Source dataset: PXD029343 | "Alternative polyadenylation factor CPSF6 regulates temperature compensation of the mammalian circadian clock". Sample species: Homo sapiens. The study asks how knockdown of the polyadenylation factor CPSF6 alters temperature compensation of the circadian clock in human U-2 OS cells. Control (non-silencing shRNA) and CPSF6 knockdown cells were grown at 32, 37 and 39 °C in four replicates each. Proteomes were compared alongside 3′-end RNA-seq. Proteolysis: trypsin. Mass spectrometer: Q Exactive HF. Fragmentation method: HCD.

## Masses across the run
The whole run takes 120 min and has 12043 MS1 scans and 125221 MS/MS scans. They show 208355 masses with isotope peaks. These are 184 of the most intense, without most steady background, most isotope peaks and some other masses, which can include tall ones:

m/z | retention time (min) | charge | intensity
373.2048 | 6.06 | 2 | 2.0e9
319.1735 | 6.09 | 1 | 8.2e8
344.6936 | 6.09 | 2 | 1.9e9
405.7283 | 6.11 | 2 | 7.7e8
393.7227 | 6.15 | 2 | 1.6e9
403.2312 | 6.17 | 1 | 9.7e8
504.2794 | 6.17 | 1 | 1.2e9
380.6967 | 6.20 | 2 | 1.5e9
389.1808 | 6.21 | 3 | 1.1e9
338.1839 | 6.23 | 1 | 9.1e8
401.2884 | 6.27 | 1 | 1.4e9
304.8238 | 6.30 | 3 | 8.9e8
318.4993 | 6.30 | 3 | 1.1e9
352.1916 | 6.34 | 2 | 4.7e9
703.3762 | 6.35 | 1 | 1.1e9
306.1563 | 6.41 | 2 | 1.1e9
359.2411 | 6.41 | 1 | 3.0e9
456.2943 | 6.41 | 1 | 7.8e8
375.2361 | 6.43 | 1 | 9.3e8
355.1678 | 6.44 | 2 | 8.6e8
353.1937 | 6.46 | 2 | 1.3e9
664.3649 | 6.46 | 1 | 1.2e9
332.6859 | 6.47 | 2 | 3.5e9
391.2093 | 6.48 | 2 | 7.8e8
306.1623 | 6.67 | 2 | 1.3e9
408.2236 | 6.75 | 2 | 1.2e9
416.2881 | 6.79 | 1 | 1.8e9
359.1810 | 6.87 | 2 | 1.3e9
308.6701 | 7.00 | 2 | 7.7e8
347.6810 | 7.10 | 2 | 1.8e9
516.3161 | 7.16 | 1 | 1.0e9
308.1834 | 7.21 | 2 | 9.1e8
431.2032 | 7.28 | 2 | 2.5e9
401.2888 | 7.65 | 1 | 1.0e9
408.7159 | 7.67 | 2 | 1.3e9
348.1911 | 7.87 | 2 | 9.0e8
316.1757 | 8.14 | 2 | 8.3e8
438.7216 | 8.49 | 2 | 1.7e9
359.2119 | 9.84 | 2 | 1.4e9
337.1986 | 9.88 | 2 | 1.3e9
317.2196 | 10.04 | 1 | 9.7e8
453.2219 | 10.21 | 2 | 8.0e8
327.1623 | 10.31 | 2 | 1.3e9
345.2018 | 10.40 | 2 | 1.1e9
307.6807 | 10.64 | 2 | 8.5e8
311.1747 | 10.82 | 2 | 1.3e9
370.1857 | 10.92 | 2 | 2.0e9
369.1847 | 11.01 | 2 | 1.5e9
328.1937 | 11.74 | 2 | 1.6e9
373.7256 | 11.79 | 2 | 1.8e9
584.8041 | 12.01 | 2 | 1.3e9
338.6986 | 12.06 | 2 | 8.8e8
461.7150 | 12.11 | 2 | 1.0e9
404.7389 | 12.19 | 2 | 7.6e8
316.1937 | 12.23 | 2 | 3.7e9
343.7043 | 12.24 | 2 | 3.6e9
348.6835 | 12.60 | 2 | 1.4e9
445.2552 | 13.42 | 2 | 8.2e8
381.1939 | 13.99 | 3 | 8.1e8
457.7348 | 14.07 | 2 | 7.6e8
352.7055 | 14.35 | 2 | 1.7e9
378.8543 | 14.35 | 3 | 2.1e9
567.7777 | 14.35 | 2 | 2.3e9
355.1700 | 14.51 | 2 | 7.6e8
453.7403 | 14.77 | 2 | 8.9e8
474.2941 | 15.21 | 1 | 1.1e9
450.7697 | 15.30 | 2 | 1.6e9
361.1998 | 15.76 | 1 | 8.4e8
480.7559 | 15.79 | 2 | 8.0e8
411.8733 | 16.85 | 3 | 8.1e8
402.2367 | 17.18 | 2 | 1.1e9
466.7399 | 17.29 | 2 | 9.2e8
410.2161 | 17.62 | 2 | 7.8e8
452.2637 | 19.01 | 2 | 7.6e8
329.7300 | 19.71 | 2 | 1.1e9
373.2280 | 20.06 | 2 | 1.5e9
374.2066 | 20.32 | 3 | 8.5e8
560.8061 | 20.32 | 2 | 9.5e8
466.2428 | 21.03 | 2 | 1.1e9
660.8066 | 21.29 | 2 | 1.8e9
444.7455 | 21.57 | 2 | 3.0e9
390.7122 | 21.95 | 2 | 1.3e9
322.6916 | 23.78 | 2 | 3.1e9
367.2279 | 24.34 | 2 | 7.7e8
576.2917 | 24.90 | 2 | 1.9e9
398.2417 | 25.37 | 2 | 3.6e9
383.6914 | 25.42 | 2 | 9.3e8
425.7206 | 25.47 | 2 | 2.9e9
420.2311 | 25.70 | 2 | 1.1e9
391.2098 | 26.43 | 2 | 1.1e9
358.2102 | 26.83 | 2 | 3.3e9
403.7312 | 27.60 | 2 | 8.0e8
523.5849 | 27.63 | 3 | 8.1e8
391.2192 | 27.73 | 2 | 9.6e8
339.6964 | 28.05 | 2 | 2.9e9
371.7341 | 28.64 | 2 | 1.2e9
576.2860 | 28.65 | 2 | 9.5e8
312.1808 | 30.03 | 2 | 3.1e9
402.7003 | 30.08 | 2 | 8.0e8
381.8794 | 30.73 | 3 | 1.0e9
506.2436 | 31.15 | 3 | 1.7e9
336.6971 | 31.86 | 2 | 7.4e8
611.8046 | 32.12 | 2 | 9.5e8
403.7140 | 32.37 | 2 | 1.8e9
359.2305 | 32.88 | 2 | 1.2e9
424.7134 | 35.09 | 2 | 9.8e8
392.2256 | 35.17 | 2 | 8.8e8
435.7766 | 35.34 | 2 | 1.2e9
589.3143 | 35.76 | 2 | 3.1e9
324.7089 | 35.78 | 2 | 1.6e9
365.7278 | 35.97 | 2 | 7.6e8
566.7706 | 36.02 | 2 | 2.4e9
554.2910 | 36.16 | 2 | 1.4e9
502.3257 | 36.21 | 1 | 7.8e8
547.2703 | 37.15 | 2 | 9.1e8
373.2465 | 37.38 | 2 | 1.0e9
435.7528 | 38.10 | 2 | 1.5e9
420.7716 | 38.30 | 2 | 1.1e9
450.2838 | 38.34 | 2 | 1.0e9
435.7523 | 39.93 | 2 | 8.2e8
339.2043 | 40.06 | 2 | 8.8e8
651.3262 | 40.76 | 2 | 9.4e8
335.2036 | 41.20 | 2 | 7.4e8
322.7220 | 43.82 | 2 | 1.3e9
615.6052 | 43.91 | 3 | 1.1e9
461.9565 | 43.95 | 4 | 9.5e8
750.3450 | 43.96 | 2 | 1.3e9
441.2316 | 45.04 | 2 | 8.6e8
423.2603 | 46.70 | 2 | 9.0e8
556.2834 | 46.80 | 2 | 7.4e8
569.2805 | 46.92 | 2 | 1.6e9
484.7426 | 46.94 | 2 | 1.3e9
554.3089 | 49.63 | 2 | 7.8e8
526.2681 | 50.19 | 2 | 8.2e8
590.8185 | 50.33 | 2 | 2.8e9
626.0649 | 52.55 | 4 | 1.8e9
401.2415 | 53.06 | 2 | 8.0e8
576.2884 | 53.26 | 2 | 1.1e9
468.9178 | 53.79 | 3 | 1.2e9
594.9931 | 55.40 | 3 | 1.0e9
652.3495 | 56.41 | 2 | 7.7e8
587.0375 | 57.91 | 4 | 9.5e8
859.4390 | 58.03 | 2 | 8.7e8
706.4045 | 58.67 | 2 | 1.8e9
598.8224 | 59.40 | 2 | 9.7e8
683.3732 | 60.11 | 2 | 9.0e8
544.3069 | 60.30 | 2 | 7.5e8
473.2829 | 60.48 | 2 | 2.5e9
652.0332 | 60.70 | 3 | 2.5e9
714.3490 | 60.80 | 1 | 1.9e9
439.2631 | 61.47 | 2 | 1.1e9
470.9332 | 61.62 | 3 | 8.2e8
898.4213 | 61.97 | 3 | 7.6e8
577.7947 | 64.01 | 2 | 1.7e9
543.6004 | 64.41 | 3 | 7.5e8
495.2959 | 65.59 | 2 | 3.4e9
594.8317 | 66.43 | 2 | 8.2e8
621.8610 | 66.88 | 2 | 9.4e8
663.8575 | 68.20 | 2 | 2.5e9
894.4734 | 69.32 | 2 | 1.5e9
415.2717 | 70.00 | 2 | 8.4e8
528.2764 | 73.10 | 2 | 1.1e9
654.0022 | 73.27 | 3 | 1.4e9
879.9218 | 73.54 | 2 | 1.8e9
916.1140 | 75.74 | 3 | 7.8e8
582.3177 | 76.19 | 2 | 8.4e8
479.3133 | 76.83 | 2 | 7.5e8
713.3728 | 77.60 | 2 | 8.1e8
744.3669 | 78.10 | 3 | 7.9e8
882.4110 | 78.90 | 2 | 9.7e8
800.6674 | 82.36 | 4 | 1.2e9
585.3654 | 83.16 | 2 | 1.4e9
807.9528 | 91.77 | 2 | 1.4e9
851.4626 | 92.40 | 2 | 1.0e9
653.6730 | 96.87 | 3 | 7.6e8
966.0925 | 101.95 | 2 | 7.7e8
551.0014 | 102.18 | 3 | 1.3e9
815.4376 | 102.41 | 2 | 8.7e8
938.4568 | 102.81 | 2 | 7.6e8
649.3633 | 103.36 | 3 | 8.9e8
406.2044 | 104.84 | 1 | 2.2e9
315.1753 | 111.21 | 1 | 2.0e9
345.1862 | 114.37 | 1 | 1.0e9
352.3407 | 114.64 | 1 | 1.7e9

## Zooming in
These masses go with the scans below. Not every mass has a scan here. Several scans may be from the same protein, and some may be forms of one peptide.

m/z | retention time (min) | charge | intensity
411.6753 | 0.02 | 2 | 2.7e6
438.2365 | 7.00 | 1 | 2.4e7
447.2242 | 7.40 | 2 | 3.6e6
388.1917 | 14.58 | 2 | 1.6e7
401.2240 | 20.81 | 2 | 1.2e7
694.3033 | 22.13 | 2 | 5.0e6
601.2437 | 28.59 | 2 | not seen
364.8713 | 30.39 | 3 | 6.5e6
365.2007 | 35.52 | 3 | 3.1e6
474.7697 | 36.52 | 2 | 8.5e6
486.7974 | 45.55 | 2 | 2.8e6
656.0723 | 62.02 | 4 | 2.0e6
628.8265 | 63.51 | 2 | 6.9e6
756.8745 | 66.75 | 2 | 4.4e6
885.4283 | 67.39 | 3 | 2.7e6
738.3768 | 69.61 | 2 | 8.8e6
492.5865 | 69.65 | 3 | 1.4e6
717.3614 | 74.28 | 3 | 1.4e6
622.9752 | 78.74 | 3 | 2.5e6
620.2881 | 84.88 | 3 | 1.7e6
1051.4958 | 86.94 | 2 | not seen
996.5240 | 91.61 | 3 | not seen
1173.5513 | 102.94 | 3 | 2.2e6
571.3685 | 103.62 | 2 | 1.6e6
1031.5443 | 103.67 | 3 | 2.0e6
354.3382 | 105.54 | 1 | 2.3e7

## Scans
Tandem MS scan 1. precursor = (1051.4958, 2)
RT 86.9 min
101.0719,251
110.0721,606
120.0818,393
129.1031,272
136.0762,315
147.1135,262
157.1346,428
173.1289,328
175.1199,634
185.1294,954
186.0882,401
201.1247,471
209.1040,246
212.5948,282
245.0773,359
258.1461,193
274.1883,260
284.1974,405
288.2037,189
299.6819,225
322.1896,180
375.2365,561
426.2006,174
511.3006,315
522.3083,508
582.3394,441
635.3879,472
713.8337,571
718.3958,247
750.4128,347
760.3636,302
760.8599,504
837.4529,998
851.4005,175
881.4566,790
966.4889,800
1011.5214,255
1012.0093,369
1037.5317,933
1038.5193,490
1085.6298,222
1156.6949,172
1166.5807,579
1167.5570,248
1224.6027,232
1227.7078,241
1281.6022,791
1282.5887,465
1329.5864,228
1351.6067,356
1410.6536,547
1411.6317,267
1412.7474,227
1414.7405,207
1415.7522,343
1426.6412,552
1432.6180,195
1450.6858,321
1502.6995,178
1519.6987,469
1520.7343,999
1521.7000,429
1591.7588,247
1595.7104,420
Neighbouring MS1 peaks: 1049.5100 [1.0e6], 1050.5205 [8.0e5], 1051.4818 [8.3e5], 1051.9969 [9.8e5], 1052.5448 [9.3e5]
Interpretation: no confident match

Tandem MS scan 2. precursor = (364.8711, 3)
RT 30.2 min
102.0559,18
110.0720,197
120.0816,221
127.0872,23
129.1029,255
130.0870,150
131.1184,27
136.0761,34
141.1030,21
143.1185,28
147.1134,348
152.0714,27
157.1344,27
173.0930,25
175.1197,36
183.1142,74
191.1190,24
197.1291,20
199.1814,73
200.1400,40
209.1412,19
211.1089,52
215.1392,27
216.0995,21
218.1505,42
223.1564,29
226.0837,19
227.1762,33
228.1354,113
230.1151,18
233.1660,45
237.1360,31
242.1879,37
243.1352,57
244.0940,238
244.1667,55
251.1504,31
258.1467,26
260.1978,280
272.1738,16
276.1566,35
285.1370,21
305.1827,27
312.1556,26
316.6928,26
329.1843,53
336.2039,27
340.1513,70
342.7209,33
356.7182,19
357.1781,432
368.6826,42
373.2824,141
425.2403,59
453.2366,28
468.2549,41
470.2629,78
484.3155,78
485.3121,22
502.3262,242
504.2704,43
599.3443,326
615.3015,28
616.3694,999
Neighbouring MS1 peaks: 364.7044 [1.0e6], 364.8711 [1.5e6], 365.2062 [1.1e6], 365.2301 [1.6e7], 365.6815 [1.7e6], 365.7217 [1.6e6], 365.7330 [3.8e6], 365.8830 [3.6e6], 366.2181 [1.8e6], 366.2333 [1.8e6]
Interpretation: HFNSLHIPK, toss-up, 55%; alternatively something else, toss-up, 45%
From: Ribosome biogenesis protein BMS1 homolog (BMS1, Q14692), if the peptide is right
Assignments: 110.0720 Imm-H; 120.0816 Imm-F; 129.1029 y1-18; 130.0870 y1-17; 147.1134 y1; 244.1667 y2; 285.1370 b2; 368.6826 b6^2

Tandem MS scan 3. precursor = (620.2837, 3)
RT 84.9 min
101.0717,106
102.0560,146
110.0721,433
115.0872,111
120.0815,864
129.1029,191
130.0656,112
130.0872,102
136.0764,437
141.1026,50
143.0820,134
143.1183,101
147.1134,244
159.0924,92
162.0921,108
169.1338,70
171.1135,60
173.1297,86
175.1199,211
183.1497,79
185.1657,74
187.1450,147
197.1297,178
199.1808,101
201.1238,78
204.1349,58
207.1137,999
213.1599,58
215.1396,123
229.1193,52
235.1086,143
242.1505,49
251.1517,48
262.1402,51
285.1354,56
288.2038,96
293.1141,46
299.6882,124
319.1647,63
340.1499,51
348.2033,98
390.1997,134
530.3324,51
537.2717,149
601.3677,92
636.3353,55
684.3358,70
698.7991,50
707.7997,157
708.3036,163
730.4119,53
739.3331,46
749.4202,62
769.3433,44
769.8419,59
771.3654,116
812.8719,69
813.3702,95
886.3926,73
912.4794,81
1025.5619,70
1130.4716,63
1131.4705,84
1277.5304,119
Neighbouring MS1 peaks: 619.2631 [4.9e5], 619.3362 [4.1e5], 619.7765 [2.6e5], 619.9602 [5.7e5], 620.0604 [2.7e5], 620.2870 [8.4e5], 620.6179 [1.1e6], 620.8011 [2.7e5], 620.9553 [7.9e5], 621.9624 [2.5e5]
Interpretation: SFPLHFDEN(deam)SFFAGDK, near certain, 98%
From: ERO1-like protein alpha (ERO1A, Q96HE7)
Assignments: 102.0560 Imm-E; 110.0721 Imm-H; 120.0815 Imm-F; 129.1029 y1-18; 130.0872 y1-17; 147.1134 y1; 207.1137 a2; 235.1086 b2; 251.1517 int LH; 262.1402 y2; 285.1354 int HF; 319.1647 y3; 348.2033 int PLH; 390.1997 y4; 537.2717 y5; 684.3358 y6; 698.7991 y12-18^2; 707.7997 y12^2; 708.3036 y12^2 isotope; 771.3654 y7; 812.8719 y14^2; 813.3702 y14^2 isotope; 886.3926 y8; 1130.4716 y10; 1131.4705 y10 isotope; 1277.5304 y11

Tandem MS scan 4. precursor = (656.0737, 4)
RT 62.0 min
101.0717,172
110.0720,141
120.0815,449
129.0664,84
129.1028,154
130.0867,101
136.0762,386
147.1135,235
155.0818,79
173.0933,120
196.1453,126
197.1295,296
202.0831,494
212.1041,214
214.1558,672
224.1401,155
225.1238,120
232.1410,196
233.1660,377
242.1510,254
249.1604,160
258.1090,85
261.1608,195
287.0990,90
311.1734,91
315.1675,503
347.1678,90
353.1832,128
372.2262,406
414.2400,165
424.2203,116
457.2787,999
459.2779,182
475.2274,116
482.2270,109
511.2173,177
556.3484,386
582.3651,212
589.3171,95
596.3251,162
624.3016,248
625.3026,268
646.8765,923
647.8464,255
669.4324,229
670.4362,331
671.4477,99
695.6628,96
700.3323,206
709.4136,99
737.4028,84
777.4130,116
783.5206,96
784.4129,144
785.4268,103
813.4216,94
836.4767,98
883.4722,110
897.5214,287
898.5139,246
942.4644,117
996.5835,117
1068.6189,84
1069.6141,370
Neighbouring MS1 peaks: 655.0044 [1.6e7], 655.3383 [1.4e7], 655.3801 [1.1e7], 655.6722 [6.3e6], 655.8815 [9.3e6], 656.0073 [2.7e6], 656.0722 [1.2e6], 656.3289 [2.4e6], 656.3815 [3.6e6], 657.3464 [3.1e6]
Interpretation: LFYLSGM(ox)VHGEYQNQEIHNLGR, very likely, 90%
From: Ribosome biogenesis protein BMS1 homolog (BMS1, Q14692)
Assignments: 101.0717 Imm-Q; 110.0720 Imm-H; 120.0815 Imm-F; 136.0762 Imm-Y; 232.1410 y2; 233.1660 a2; 261.1608 b2; 424.2203 b3; 596.3251 y5; 695.6628 y18^3; 709.4136 y6

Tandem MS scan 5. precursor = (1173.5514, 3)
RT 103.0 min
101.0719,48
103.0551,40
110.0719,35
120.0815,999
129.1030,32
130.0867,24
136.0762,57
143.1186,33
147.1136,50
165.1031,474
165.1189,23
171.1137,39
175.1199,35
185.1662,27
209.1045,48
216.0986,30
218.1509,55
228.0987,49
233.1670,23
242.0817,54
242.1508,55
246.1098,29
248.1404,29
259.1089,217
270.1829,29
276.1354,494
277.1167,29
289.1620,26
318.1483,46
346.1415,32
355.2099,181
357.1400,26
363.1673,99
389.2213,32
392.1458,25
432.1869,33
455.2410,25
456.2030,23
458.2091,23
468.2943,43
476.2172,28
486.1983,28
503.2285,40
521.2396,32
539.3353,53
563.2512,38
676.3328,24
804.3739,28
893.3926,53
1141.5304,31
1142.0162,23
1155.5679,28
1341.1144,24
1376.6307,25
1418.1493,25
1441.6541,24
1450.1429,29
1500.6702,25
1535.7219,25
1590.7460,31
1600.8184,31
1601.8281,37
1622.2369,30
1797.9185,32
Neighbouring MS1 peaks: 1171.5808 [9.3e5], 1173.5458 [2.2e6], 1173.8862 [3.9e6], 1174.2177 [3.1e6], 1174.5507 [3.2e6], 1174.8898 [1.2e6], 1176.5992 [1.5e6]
Interpretation: no reliable match

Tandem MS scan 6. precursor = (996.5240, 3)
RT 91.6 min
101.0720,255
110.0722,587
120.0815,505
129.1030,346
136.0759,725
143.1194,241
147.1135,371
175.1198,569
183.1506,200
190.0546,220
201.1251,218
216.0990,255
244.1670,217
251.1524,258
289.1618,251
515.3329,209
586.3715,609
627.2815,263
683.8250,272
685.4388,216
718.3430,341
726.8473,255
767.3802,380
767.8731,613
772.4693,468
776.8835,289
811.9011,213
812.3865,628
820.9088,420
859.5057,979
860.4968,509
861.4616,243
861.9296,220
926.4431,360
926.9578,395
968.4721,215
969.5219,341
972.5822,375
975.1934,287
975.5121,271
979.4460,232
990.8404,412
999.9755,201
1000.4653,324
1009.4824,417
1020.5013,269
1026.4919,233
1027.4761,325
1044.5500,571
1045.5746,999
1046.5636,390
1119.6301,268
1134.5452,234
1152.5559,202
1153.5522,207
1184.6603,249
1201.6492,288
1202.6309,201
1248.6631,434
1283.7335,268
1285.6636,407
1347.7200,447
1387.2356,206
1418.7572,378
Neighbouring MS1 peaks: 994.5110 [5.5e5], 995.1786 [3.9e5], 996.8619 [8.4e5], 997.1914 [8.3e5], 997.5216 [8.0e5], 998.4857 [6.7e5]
Interpretation: QSPEHNLTHPELSVAVEM(ox)LSSVALINR, near certain, 99%
From: Ras GTPase-activating-like protein IQGAP1 (IQGAP1, P46940)
Assignments: 101.0720 a1; 110.0722 Imm-H; 175.1198 y1; 201.1251 int LS; 216.0990 b2; 289.1618 y2; 515.3329 y4; 586.3715 y5; 627.2815 b11-17^2; 683.8250 b12-17^2; 685.4388 y6; 726.8473 b13-18^2; 772.4693 y7; 776.8835 b14-17^2; 811.9011 b15-18^2; 812.3865 b15-17^2; 820.9088 b15^2; 859.5057 y8; 861.9296 b16-17^2; 926.4431 b17-17^2; 972.5822 y9; 990.8404 parent-17^3; 999.9755 b18-17^2; 1026.4919 b9-18; 1027.4761 b9-17; 1119.6301 y10; 1248.6631 y11; 1283.7335 y12-64; 1347.7200 y12; 1418.7572 y13

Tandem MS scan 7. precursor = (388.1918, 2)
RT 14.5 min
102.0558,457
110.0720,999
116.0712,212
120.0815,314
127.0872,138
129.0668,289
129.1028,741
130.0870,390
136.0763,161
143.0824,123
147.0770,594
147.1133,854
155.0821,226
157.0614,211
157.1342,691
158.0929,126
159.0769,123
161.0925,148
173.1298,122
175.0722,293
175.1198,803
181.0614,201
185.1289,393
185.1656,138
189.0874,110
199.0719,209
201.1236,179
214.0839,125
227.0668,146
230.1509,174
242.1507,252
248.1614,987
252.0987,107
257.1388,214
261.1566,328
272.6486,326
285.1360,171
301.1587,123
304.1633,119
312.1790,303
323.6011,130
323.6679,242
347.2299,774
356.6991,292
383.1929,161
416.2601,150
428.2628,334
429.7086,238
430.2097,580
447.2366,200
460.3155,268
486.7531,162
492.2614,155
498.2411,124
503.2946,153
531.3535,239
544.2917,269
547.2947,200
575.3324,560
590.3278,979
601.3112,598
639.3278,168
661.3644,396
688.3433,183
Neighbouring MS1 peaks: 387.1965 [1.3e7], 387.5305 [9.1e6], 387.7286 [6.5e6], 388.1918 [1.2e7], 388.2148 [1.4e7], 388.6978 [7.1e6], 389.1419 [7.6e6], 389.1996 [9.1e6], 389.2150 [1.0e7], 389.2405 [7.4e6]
Interpretation: SSGPWNK, near certain, 99%
From: Protein CDV3 homolog (CDV3, Q9UKY7)
Assignments: 129.1028 y1-18; 130.0870 y1-17; 147.0770 a2; 147.1133 y1; 157.0614 b2-18; 175.0722 b2; 214.0839 b3-18; 261.1566 y2; 272.6486 y4^2; 301.1587 y5^2; 430.2097 y3-17; 447.2366 y3; 544.2917 y4; 601.3112 y5; 688.3433 y6

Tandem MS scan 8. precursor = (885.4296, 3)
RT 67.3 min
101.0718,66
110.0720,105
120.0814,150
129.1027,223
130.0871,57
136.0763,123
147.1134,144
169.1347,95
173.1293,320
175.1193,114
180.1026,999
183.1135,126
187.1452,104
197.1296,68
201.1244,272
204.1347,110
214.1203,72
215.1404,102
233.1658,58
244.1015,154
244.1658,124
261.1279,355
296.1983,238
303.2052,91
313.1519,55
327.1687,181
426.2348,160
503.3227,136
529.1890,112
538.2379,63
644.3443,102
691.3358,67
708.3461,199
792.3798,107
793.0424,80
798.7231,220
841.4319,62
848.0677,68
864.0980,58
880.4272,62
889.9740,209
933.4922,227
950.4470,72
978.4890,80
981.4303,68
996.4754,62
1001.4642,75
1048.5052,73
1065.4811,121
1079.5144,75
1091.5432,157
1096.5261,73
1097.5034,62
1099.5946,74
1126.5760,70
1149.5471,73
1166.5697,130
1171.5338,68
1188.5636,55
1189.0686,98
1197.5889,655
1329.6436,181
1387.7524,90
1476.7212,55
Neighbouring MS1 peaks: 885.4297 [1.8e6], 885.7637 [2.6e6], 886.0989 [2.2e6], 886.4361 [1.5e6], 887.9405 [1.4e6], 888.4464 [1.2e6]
Interpretation: IM(ox)PDSNDSPPAEREPGEVVDSLVGK, likely, 75%; alternatively something else, long shot, 25%
Assignments: 129.1027 y1-18; 130.0871 y1-17; 147.1134 y1; 197.1296 b2-64; 204.1347 y2; 261.1279 b2; 303.2052 y3; 503.3227 y5; 529.1890 int PDSND; 798.7231 y23^3; 864.0980 parent-64^3; 889.9740 y17^2; 933.4922 y18^2; 1091.5432 y21^2; 1099.5946 y11; 1188.5636 y23-18^2; 1189.0686 y23-17^2; 1197.5889 y23^2

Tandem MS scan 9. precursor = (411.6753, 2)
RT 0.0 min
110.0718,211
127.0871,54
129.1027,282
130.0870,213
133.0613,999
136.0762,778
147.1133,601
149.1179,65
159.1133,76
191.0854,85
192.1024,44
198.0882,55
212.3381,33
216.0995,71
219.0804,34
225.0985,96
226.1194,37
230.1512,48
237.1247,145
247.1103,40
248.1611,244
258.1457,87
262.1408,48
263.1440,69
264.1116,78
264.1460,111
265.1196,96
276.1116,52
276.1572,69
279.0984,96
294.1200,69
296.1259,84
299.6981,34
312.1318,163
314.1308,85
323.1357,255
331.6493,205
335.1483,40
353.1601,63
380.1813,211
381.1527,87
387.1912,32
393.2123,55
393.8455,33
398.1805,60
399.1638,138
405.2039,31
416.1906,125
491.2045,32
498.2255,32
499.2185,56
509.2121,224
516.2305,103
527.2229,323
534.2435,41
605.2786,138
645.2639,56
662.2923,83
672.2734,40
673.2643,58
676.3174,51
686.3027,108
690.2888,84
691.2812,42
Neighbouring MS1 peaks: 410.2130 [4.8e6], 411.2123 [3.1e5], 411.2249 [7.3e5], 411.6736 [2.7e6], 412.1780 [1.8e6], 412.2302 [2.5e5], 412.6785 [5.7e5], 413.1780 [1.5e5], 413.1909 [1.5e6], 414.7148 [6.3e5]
Interpretation: SSHSQYN, likely, 80%; alternatively something else, long shot, 20%
From: Protein CDV3 homolog (CDV3, Q9UKY7), if the peptide is right
Assignments: 110.0718 Imm-H; 133.0613 y1; 136.0762 Imm-Y; 198.0882 int SQ-18; 216.0995 int SQ; 225.0985 int SH; 264.1116 b5^2; 279.0984 y2-17; 294.1200 b3-18; 296.1259 y2; 312.1318 b3; 335.1483 int HSQ-18; 353.1601 int HSQ; 381.1527 b4-18; 399.1638 b4; 509.2121 b5-18; 527.2229 b5; 662.2923 a6; 672.2734 b6-18; 673.2643 b6-17; 690.2888 b6

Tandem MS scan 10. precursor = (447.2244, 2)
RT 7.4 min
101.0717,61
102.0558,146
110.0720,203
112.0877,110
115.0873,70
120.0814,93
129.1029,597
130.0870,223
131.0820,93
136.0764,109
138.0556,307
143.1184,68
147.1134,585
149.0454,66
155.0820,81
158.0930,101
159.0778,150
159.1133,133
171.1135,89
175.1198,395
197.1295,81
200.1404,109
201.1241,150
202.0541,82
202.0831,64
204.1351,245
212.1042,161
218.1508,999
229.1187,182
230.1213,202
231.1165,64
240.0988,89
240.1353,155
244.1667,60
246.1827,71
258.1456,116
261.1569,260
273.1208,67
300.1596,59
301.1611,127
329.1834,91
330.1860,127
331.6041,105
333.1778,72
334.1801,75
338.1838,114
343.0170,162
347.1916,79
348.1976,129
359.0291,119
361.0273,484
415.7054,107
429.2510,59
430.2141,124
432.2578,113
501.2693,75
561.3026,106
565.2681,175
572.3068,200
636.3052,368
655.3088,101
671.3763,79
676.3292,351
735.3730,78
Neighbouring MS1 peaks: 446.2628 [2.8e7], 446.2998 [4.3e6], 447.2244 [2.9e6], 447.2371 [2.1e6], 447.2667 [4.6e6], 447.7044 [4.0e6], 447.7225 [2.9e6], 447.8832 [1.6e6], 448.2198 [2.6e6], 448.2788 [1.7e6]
Interpretation: ASVAAM(ox)EAK, near certain, 99%
From: TP53-binding protein 1 (TP53BP1, Q12888)
Assignments: 102.0558 Imm-E; 129.1029 y1-18; 130.0870 y1-17; 131.0820 a2; 147.1134 y1; 159.0778 b2; 200.1404 y2-18; 201.1241 y2-17; 218.1508 y2; 240.1353 b3-18; 258.1456 b3; 329.1834 b4; 347.1916 y3; 501.2693 y5-64; 565.2681 y5; 572.3068 y6-64; 636.3052 y6; 671.3763 y7-64; 735.3730 y7

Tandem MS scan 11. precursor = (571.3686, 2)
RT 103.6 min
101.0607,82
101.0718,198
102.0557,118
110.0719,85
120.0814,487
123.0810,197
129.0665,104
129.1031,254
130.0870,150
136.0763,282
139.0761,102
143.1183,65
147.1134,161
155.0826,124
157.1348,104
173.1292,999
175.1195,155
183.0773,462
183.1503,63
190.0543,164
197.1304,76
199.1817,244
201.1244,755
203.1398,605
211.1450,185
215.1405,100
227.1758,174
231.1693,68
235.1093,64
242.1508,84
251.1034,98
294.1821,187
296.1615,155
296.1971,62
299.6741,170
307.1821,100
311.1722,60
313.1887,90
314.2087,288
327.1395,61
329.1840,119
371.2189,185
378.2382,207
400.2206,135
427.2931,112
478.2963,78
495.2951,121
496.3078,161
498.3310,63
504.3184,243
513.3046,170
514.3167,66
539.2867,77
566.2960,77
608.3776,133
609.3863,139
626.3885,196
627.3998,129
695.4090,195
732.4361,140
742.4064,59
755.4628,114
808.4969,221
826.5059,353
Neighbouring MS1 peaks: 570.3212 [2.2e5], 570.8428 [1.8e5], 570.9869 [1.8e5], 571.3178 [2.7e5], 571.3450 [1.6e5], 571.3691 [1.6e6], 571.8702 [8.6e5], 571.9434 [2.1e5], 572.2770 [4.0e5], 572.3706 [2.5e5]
Interpretation: TVLLSLQALLA, near certain, 99%
From: Ubiquitin-conjugating enzyme E2 K (UBE2K, P61086)
Assignments: 101.0718 Imm-Q; 173.1292 a2; 201.1244 b2; 203.1398 y2; 296.1971 b3-18; 311.1722 int SLQ-18; 313.1887 int LQA; 314.2087 b3; 329.1840 int SLQ; 400.2206 int SLQA; 427.2931 b4; 755.4628 b7; 808.4969 b8-18; 826.5059 b8

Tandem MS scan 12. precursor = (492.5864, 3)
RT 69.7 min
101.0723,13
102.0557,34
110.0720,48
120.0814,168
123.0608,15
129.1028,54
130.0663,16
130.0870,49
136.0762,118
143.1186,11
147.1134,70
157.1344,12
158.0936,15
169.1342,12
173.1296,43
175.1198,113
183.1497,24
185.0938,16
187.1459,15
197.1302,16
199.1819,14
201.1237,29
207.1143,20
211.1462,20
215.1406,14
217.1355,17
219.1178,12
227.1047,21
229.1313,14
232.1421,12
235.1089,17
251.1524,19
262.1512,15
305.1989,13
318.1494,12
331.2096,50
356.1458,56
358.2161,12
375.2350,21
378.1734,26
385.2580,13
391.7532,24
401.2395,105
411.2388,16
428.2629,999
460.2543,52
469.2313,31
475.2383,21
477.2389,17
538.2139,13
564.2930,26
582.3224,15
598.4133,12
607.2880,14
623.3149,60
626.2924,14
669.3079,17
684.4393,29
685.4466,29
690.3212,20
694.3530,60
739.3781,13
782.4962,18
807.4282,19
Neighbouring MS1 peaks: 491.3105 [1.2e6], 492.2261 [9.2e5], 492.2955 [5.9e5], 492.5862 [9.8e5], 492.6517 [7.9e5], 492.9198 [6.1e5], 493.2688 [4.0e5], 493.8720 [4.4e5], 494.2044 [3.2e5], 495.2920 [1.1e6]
Interpretation: EAPEELLAYEGVR, near certain, 99%
From: Transducin beta-like protein 3 (TBL3, Q12788)
Assignments: 102.0557 a1; 136.0762 Imm-Y; 158.0936 y1-17; 175.1198 y1; 331.2096 y3; 460.2543 y4; 538.2139 b5-18; 623.3149 y5; 669.3079 b6; 694.3530 y6; 807.4282 y7

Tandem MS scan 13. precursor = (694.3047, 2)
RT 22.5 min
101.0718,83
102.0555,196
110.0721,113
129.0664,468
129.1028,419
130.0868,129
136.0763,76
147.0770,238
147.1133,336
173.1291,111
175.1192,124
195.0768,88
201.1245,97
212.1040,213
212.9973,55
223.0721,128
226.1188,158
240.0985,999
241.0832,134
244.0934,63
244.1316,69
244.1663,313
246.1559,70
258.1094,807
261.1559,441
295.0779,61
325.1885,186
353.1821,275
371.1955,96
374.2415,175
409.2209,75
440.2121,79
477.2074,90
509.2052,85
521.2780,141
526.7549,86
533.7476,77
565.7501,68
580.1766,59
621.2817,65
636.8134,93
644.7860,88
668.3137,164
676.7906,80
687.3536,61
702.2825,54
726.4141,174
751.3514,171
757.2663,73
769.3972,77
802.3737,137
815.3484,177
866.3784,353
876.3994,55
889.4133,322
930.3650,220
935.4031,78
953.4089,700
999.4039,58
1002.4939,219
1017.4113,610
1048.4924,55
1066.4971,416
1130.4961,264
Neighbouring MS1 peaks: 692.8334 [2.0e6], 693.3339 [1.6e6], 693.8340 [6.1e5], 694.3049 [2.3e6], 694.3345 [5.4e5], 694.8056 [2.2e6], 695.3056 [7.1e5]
Interpretation: EQLSDM(ox)MM(diox)INK, toss-up, 45%; alternatively EQLSDM(ox)M(diox)MINK, long shot, 35%; alternatively EQLSDMM(diox)M(ox)INK, long shot, 10%
From: Ras GTPase-activating-like protein IQGAP1 (IQGAP1, P46940)
Assignments (top candidate): 101.0718 Imm-Q; 102.0555 a1; 129.1028 y1-18; 130.0868 y1-17; 147.1133 y1; 173.1291 int LS-28; 201.1245 int LS; 240.0985 b2-18; 241.0832 b2-17; 244.1316 y2-17; 258.1094 b2; 261.1559 y2; 295.0779 int MM(diox); 353.1821 b3-18; 371.1955 b3; 374.2415 y3; 440.2121 b4-18; 477.2074 y8-64^2; 509.2052 y8^2; 533.7476 y9-64^2; 565.7501 y9^2; 668.3137 y5; 702.2825 b6-18; 751.3514 y6-64; 815.3484 y6; 866.3784 y7-64; 930.3650 y7; 953.4089 y8-64; 999.4039 y8-18; 1017.4113 y8; 1066.4971 y9-64; 1130.4961 y9

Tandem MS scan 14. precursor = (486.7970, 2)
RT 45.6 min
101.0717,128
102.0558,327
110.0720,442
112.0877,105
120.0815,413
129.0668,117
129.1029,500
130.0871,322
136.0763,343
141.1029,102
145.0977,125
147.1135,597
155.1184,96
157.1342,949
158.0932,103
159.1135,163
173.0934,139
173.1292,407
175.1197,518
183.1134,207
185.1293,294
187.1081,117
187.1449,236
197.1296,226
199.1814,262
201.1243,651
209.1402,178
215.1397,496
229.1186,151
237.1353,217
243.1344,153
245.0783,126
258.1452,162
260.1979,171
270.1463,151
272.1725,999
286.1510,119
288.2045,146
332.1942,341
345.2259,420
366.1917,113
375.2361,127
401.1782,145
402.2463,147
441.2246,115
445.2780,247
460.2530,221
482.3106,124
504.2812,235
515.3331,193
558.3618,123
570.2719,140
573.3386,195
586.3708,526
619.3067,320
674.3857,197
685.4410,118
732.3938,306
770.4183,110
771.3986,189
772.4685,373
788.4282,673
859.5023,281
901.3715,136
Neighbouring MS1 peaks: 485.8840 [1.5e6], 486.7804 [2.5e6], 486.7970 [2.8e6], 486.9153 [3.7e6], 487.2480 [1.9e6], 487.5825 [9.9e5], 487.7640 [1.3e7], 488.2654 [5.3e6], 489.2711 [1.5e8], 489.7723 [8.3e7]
Relative to scan 6, the neutral mass is about 2014.97 Da lighter. Recurring here: scan 6's y1, y4, y5, y6, y7 and y8.
Interpretation: LSSVALINR, near certain, 99%
From: Ras GTPase-activating-like protein IQGAP1 (IQGAP1, P46940)
Assignments: 112.0877 Imm-R-17; 158.0932 y1-17; 173.1292 a2; 175.1197 y1; 183.1134 b2-18; 201.1243 b2; 258.1452 int SVA; 270.1463 b3-18; 402.2463 y3; 515.3331 y4; 586.3708 y5; 685.4410 y6; 772.4685 y7; 859.5023 y8

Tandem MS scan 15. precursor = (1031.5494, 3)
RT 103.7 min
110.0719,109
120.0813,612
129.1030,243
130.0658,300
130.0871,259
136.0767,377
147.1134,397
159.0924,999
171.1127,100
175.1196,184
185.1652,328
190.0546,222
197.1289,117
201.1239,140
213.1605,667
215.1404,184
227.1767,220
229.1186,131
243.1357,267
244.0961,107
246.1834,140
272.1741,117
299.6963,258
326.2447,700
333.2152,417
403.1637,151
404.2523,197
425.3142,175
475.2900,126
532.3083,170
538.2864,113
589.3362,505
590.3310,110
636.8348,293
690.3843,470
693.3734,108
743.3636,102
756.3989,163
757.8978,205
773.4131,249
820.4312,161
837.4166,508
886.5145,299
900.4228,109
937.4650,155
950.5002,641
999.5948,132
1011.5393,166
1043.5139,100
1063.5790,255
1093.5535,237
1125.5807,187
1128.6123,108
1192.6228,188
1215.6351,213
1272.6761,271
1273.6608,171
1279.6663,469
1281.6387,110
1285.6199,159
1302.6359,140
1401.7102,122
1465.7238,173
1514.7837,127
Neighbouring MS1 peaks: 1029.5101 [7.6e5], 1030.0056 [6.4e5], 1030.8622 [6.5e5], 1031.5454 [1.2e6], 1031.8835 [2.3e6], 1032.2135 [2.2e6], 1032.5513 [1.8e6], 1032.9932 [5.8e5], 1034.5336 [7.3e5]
Interpretation: VLLVSDQQQNFLELWSEILM(ox)TGGAASVK, near certain, 99%
From: TP53-binding protein 1 (TP53BP1, Q12888)
Assignments: 120.0813 Imm-F; 129.1030 y1-18; 130.0871 y1-17; 147.1134 y1; 159.0924 Imm-W; 185.1652 a2; 213.1605 b2; 215.1404 int LE-28; 227.1767 int LL; 243.1357 int LE; 244.0961 int DQ; 246.1834 y2; 326.2447 b3; 333.2152 y3; 403.1637 int WSE; 404.2523 y4; 425.3142 b4; 475.2900 y5; 532.3083 y6; 589.3362 y7; 690.3843 y8; 773.4131 y9-64; 837.4166 y9; 950.5002 y10; 1011.5393 b9; 1063.5790 y11; 1125.5807 b10; 1192.6228 y12; 1272.6761 b11; 1279.6663 y13; 1465.7238 y14; 1514.7837 b13

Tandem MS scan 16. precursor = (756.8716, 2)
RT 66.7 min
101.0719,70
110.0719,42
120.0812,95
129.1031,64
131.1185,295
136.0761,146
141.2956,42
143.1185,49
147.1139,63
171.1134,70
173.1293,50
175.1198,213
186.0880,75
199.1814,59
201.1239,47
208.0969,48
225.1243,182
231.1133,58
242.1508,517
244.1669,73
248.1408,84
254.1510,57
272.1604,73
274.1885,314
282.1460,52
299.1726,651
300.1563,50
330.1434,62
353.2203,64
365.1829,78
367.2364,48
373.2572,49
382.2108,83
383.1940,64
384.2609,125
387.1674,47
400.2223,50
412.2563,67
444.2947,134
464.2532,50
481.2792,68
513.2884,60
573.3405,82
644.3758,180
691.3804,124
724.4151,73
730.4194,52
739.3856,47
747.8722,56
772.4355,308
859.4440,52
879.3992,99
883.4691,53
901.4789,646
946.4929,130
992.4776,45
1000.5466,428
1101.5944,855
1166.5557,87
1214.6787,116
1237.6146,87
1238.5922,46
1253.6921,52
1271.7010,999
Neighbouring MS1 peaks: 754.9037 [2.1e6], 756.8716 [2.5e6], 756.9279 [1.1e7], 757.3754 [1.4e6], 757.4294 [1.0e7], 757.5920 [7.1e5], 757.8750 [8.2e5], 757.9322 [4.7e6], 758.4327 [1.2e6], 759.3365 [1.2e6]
Interpretation: QFAGYSEEVLDVR, near certain, 99%
From: Transducin beta-like protein 3 (TBL3, Q12788)
Assignments: 101.0719 a1; 120.0812 Imm-F; 136.0761 Imm-Y; 175.1198 y1; 248.1408 a2; 274.1885 y2; 330.1434 b3-17; 387.1674 b4-17; 730.4194 y6; 747.8722 parent-18^2; 859.4440 y7; 946.4929 y8; 1166.5557 y10; 1237.6146 y11
Probable co-eluting peptide: IQGLTVEQAEAVVR [z=2] - 242.1508 b2; 299.1726 b3; 373.2572 y3; 412.2563 b4; 444.2947 y4; 573.3405 y5; 644.3758 y6; 772.4355 y7; 901.4789 y8; 1000.5466 y9; 1101.5944 y10; 1214.6787 y11; 1271.7010 y12

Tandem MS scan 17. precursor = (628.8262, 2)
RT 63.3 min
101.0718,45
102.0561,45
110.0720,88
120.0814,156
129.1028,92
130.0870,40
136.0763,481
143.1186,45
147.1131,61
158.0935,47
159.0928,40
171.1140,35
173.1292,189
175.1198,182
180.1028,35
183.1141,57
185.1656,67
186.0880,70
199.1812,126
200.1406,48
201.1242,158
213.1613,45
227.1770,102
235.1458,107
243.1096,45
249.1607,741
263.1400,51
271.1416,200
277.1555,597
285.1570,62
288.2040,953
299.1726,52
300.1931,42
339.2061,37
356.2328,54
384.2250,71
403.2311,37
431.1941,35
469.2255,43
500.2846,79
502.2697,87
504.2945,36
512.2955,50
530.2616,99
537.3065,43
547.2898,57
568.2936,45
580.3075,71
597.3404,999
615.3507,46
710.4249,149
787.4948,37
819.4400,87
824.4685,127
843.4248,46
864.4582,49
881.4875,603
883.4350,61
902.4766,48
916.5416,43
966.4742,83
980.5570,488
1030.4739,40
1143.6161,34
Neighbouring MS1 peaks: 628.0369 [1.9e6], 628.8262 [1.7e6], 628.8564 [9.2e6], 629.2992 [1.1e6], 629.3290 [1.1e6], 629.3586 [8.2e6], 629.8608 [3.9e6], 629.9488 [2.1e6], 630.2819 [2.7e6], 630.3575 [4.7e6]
Interpretation: LLM(ox)SDIVFM(ox)R, very likely, 90%
From: Ribosome biogenesis protein BMS1 homolog (BMS1, Q14692)
Assignments: 120.0814 Imm-F; 158.0935 y1-17; 175.1198 y1; 199.1812 a2; 227.1770 b2; 469.2255 y3; 504.2945 y4-64; 568.2936 y4; 819.4400 y7-64; 883.4350 y7; 966.4742 y8-64; 1030.4739 y8
Probable co-eluting peptide: IYVGNLPPDIR [z=2] - 277.1555 b2; 288.2040 y2; 403.2311 y3; 500.2846 y4; 547.2898 b5; 597.3404 y5; 710.4249 y6; 824.4685 y7; 881.4875 y8; 980.5570 y9; 1143.6161 y10

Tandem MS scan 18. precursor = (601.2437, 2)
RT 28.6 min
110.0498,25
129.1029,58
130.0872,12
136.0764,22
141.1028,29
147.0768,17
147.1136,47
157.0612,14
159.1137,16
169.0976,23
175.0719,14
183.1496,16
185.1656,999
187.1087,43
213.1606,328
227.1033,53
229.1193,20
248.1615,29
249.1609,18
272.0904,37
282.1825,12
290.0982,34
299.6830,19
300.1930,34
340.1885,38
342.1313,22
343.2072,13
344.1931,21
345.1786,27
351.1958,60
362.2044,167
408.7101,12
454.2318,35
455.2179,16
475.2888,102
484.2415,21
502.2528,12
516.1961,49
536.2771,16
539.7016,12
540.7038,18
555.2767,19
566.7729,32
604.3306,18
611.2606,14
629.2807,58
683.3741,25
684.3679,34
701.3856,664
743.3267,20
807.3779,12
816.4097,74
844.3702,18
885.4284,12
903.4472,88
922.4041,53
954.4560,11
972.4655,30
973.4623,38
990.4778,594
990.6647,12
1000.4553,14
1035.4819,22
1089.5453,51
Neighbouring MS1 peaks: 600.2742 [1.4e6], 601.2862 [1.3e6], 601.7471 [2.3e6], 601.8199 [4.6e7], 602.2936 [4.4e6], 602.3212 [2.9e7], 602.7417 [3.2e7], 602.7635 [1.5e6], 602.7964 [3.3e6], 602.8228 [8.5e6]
Interpretation: none found
Several fragments fit a peptide of similar m/z: LVSSDPEINTK [z=2] - 147.1136 y1; 213.1606 b2; 248.1615 y2; 300.1930 b3; 362.2044 y3; 475.2888 y4; 502.2528 b5; 604.3306 y5; 701.3856 y6; 816.4097 y7; 903.4472 y8; 990.4778 y9; 1089.5453 y10

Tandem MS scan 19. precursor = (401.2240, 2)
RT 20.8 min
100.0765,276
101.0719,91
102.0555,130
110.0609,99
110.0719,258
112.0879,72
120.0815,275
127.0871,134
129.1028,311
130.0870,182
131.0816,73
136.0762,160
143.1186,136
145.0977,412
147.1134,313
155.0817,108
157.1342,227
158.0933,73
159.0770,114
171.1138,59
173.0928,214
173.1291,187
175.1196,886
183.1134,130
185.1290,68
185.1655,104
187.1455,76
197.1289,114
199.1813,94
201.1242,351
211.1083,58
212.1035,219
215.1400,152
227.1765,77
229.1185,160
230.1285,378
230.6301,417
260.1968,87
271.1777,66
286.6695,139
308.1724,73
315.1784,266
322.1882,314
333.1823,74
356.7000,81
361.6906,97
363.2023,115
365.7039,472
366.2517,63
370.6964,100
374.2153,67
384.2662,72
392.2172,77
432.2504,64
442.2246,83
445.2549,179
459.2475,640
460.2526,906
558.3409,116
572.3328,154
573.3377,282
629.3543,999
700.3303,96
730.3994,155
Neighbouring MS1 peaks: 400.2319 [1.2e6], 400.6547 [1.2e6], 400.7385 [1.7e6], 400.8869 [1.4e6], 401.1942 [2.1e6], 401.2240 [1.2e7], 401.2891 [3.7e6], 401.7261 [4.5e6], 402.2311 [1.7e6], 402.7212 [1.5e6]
Interpretation: ATGLHFR, very likely, 90%
From: Ras GTPase-activating-like protein IQGAP1 (IQGAP1, P46940) (or a close relative)
Assignments: 110.0719 Imm-H; 112.0879 Imm-R-17; 120.0815 Imm-F; 131.0816 int TG-28; 143.1186 int GL-28; 145.0977 a2; 155.0817 b2-18; 158.0933 y1-17; 159.0770 int TG; 171.1138 int GL; 173.0928 b2; 175.1196 y1; 212.1035 b3-18; 286.6695 y4^2; 308.1724 int GLH; 315.1784 y5^2; 322.1882 y2; 356.7000 y6-18^2; 365.7039 y6^2; 392.2172 parent-18^2; 442.2246 y3-17; 459.2475 y3; 572.3328 y4; 629.3543 y5; 730.3994 y6

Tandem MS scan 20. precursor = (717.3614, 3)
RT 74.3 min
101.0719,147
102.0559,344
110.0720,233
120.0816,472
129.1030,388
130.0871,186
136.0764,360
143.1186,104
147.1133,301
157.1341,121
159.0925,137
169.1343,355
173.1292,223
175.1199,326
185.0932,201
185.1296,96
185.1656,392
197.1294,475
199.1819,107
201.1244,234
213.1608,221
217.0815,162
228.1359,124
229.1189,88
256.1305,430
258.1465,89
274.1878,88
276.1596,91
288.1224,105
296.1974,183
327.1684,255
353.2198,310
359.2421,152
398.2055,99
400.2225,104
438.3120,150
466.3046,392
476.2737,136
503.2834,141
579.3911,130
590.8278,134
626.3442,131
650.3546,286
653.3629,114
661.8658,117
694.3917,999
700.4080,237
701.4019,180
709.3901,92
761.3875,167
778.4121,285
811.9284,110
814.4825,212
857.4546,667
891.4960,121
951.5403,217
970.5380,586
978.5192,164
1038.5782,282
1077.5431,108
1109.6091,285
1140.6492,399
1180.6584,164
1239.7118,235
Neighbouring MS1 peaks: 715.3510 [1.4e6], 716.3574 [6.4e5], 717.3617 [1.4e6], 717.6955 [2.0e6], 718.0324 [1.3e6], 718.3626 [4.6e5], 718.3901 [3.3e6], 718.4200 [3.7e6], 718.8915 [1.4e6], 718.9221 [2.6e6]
Interpretation: LVSPETEASEESLQFNLEK, very likely, 90%
From: TP53-binding protein 1 (TP53BP1, Q12888)
Assignments: 101.0719 Imm-Q; 102.0559 Imm-E; 120.0816 Imm-F; 129.1030 y1-18; 130.0871 y1-17; 147.1133 y1; 185.1656 a2; 213.1608 b2; 258.1465 y2-18; 276.1596 y2; 503.2834 y4; 650.3546 y5; 761.3875 y6-17; 778.4121 y6; 891.4960 y7; 978.5192 y8

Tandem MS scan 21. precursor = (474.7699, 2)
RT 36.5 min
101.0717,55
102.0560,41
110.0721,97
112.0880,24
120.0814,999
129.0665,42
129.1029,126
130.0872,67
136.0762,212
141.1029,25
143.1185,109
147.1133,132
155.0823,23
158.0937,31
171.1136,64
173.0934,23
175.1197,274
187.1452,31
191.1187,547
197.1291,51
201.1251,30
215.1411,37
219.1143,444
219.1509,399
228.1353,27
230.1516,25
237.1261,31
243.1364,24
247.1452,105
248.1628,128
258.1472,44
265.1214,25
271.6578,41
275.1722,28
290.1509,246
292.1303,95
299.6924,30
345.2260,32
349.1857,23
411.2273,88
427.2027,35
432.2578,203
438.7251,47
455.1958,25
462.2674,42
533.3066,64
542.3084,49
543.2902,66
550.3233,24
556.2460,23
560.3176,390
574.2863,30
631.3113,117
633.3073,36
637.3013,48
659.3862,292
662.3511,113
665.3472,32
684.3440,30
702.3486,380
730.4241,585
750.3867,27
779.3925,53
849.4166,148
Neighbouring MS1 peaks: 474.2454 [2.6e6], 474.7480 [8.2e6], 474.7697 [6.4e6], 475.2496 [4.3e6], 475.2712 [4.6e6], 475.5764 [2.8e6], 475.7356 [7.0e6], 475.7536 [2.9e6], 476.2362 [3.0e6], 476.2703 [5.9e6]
Interpretation: AFAVQSAVR, near certain, 99%
From: Ribosome biogenesis protein BMS1 homolog (BMS1, Q14692)
Assignments: 101.0717 Imm-Q; 112.0880 Imm-R-17; 120.0814 Imm-F; 143.1185 int AV-28; 158.0937 y1-17; 171.1136 int AV; 175.1197 y1; 191.1187 a2; 219.1143 b2; 228.1353 int VQ; 258.1472 int SAV; 271.6578 y5-18^2; 290.1509 b3; 345.2260 y3; 432.2578 y4; 542.3084 y5-18; 543.2902 y5-17; 560.3176 y5; 659.3862 y6; 730.4241 y7

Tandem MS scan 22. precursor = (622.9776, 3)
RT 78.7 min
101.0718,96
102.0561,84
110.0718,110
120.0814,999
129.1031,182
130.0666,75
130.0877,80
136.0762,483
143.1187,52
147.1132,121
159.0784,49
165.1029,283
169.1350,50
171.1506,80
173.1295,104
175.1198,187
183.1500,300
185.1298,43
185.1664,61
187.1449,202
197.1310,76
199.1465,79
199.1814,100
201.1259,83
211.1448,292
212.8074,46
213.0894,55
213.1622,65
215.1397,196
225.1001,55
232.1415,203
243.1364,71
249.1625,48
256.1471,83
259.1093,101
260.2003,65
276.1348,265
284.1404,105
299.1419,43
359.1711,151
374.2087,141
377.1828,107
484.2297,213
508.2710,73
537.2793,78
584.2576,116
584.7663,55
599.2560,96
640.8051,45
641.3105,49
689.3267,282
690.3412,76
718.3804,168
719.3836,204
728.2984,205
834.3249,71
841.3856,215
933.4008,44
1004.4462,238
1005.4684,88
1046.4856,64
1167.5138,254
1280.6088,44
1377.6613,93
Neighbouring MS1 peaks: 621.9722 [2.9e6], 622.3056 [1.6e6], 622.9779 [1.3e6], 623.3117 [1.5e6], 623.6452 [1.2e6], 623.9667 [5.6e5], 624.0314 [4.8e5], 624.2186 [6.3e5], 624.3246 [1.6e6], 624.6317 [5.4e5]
Interpretation: FQTIPLYYIEDHN(deam)GR, near certain, 98%
From: Ribosome biogenesis protein BMS1 homolog (BMS1, Q14692)
Assignments: 101.0718 Imm-Q; 102.0561 Imm-E; 110.0718 Imm-H; 120.0814 Imm-F; 136.0762 Imm-Y; 175.1198 y1; 183.1500 int IP-28; 187.1449 int TI-28; 197.1310 int TI-18; 211.1448 int IP; 215.1397 int TI; 232.1415 y2; 243.1364 int IE; 259.1093 b2-17; 276.1348 b2; 359.1711 b3-18; 374.2087 int PLY; 377.1828 b3; 484.2297 y4; 584.2576 y9^2; 599.2560 y5; 640.8051 y10^2; 641.3105 y10^2 isotope; 689.3267 y11^2; 728.2984 y6; 841.3856 y7; 1004.4462 y8; 1167.5138 y9; 1280.6088 y10; 1377.6613 y11

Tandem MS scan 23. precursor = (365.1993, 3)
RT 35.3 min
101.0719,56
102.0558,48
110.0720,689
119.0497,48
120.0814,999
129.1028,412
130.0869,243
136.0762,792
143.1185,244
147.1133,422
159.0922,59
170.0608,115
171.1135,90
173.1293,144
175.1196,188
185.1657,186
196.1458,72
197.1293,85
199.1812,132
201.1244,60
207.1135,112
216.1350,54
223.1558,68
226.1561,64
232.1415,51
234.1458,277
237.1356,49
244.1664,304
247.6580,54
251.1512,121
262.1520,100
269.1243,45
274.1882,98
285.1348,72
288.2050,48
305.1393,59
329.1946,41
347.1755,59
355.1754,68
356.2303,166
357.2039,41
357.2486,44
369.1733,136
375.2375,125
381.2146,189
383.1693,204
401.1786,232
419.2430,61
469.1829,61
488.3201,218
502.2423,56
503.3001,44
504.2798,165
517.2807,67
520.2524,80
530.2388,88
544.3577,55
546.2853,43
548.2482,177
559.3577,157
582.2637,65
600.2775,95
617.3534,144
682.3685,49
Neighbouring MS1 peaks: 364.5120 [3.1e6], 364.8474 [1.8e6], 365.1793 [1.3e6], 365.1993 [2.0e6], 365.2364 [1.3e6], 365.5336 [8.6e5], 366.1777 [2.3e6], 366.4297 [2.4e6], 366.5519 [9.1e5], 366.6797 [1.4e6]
Interpretation: HFN(deam)SLHIPK, very likely, 95%
From: Ribosome biogenesis protein BMS1 homolog (BMS1, Q14692)
Assignments: 110.0720 Imm-H; 120.0814 Imm-F; 129.1028 y1-18; 130.0869 y1-17; 147.1133 y1; 226.1561 y2-18; 244.1664 y2; 247.6580 y4^2; 285.1348 b2; 357.2486 y3; 369.1733 b6^2; 469.1829 b4-18; 582.2637 b5-18; 600.2775 b5

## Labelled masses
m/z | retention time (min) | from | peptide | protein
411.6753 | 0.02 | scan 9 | SSHSQYN (uncertain) | CDV3, if the peptide is right
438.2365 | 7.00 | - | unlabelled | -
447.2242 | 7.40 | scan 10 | ASVAAM(ox)EAK | TP53BP1
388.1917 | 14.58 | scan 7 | SSGPWNK | CDV3
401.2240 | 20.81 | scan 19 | ATGLHFR | IQGAP1 (or a close relative)
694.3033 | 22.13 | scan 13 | EQLSDM(ox)MM(diox)INK (site uncertain) | IQGAP1
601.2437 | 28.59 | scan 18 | unlabelled | -
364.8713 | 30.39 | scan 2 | HFNSLHIPK (uncertain) | BMS1, if the peptide is right
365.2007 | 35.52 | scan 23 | HFN(deam)SLHIPK | BMS1
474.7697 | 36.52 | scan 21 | AFAVQSAVR | BMS1
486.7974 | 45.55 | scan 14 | LSSVALINR | IQGAP1
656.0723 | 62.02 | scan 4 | LFYLSGM(ox)VHGEYQNQEIHNLGR | BMS1
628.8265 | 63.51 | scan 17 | LLM(ox)SDIVFM(ox)R | BMS1
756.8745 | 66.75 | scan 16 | QFAGYSEEVLDVR | TBL3
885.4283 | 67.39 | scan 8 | IM(ox)PDSNDSPPAEREPGEVVDSLVGK (uncertain) | -
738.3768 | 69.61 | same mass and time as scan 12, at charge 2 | EAPEELLAYEGVR | TBL3
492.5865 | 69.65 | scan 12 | EAPEELLAYEGVR | TBL3
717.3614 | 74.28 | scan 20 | LVSPETEASEESLQFNLEK | TP53BP1
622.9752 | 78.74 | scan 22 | FQTIPLYYIEDHN(deam)GR | BMS1
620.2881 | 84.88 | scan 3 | SFPLHFDEN(deam)SFFAGDK | ERO1A
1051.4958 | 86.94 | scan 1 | unlabelled | -
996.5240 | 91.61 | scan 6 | QSPEHNLTHPELSVAVEM(ox)LSSVALINR | IQGAP1
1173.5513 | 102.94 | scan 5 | unlabelled | -
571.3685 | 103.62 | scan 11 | TVLLSLQALLA | UBE2K
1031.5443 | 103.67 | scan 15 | VLLVSDQQQNFLELWSEILM(ox)TGGAASVK | TP53BP1
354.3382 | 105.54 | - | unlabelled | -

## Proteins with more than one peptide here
- Scans 4, 17, 21, 22 and 23: 5 peptides of Ribosome biogenesis protein BMS1 homolog (BMS1, Q14692). These scans cover residues 44-52, 216-237, 951-965, 1090-1099 and 1160-1168 of its 1282 residues. Scan 2 may belong here too.
- Scans 6, 13, 14 and 19: 4 peptides of Ras GTPase-activating-like protein IQGAP1 (IQGAP1, P46940). These scans cover residues 105-111, 439-465 and 943-953 of its 1657 residues. 1 of the peptides could also come from a close relative.
- Scans 10, 15 and 20: 3 peptides of TP53-binding protein 1 (TP53BP1, Q12888). These scans cover residues 268-276, 991-1009 and 1874-1901 of its 1972 residues.
- Scans 12 and 16: 2 peptides of Transducin beta-like protein 3 (TBL3, Q12788). These scans cover residues 329-341 and 742-754 of its 808 residues.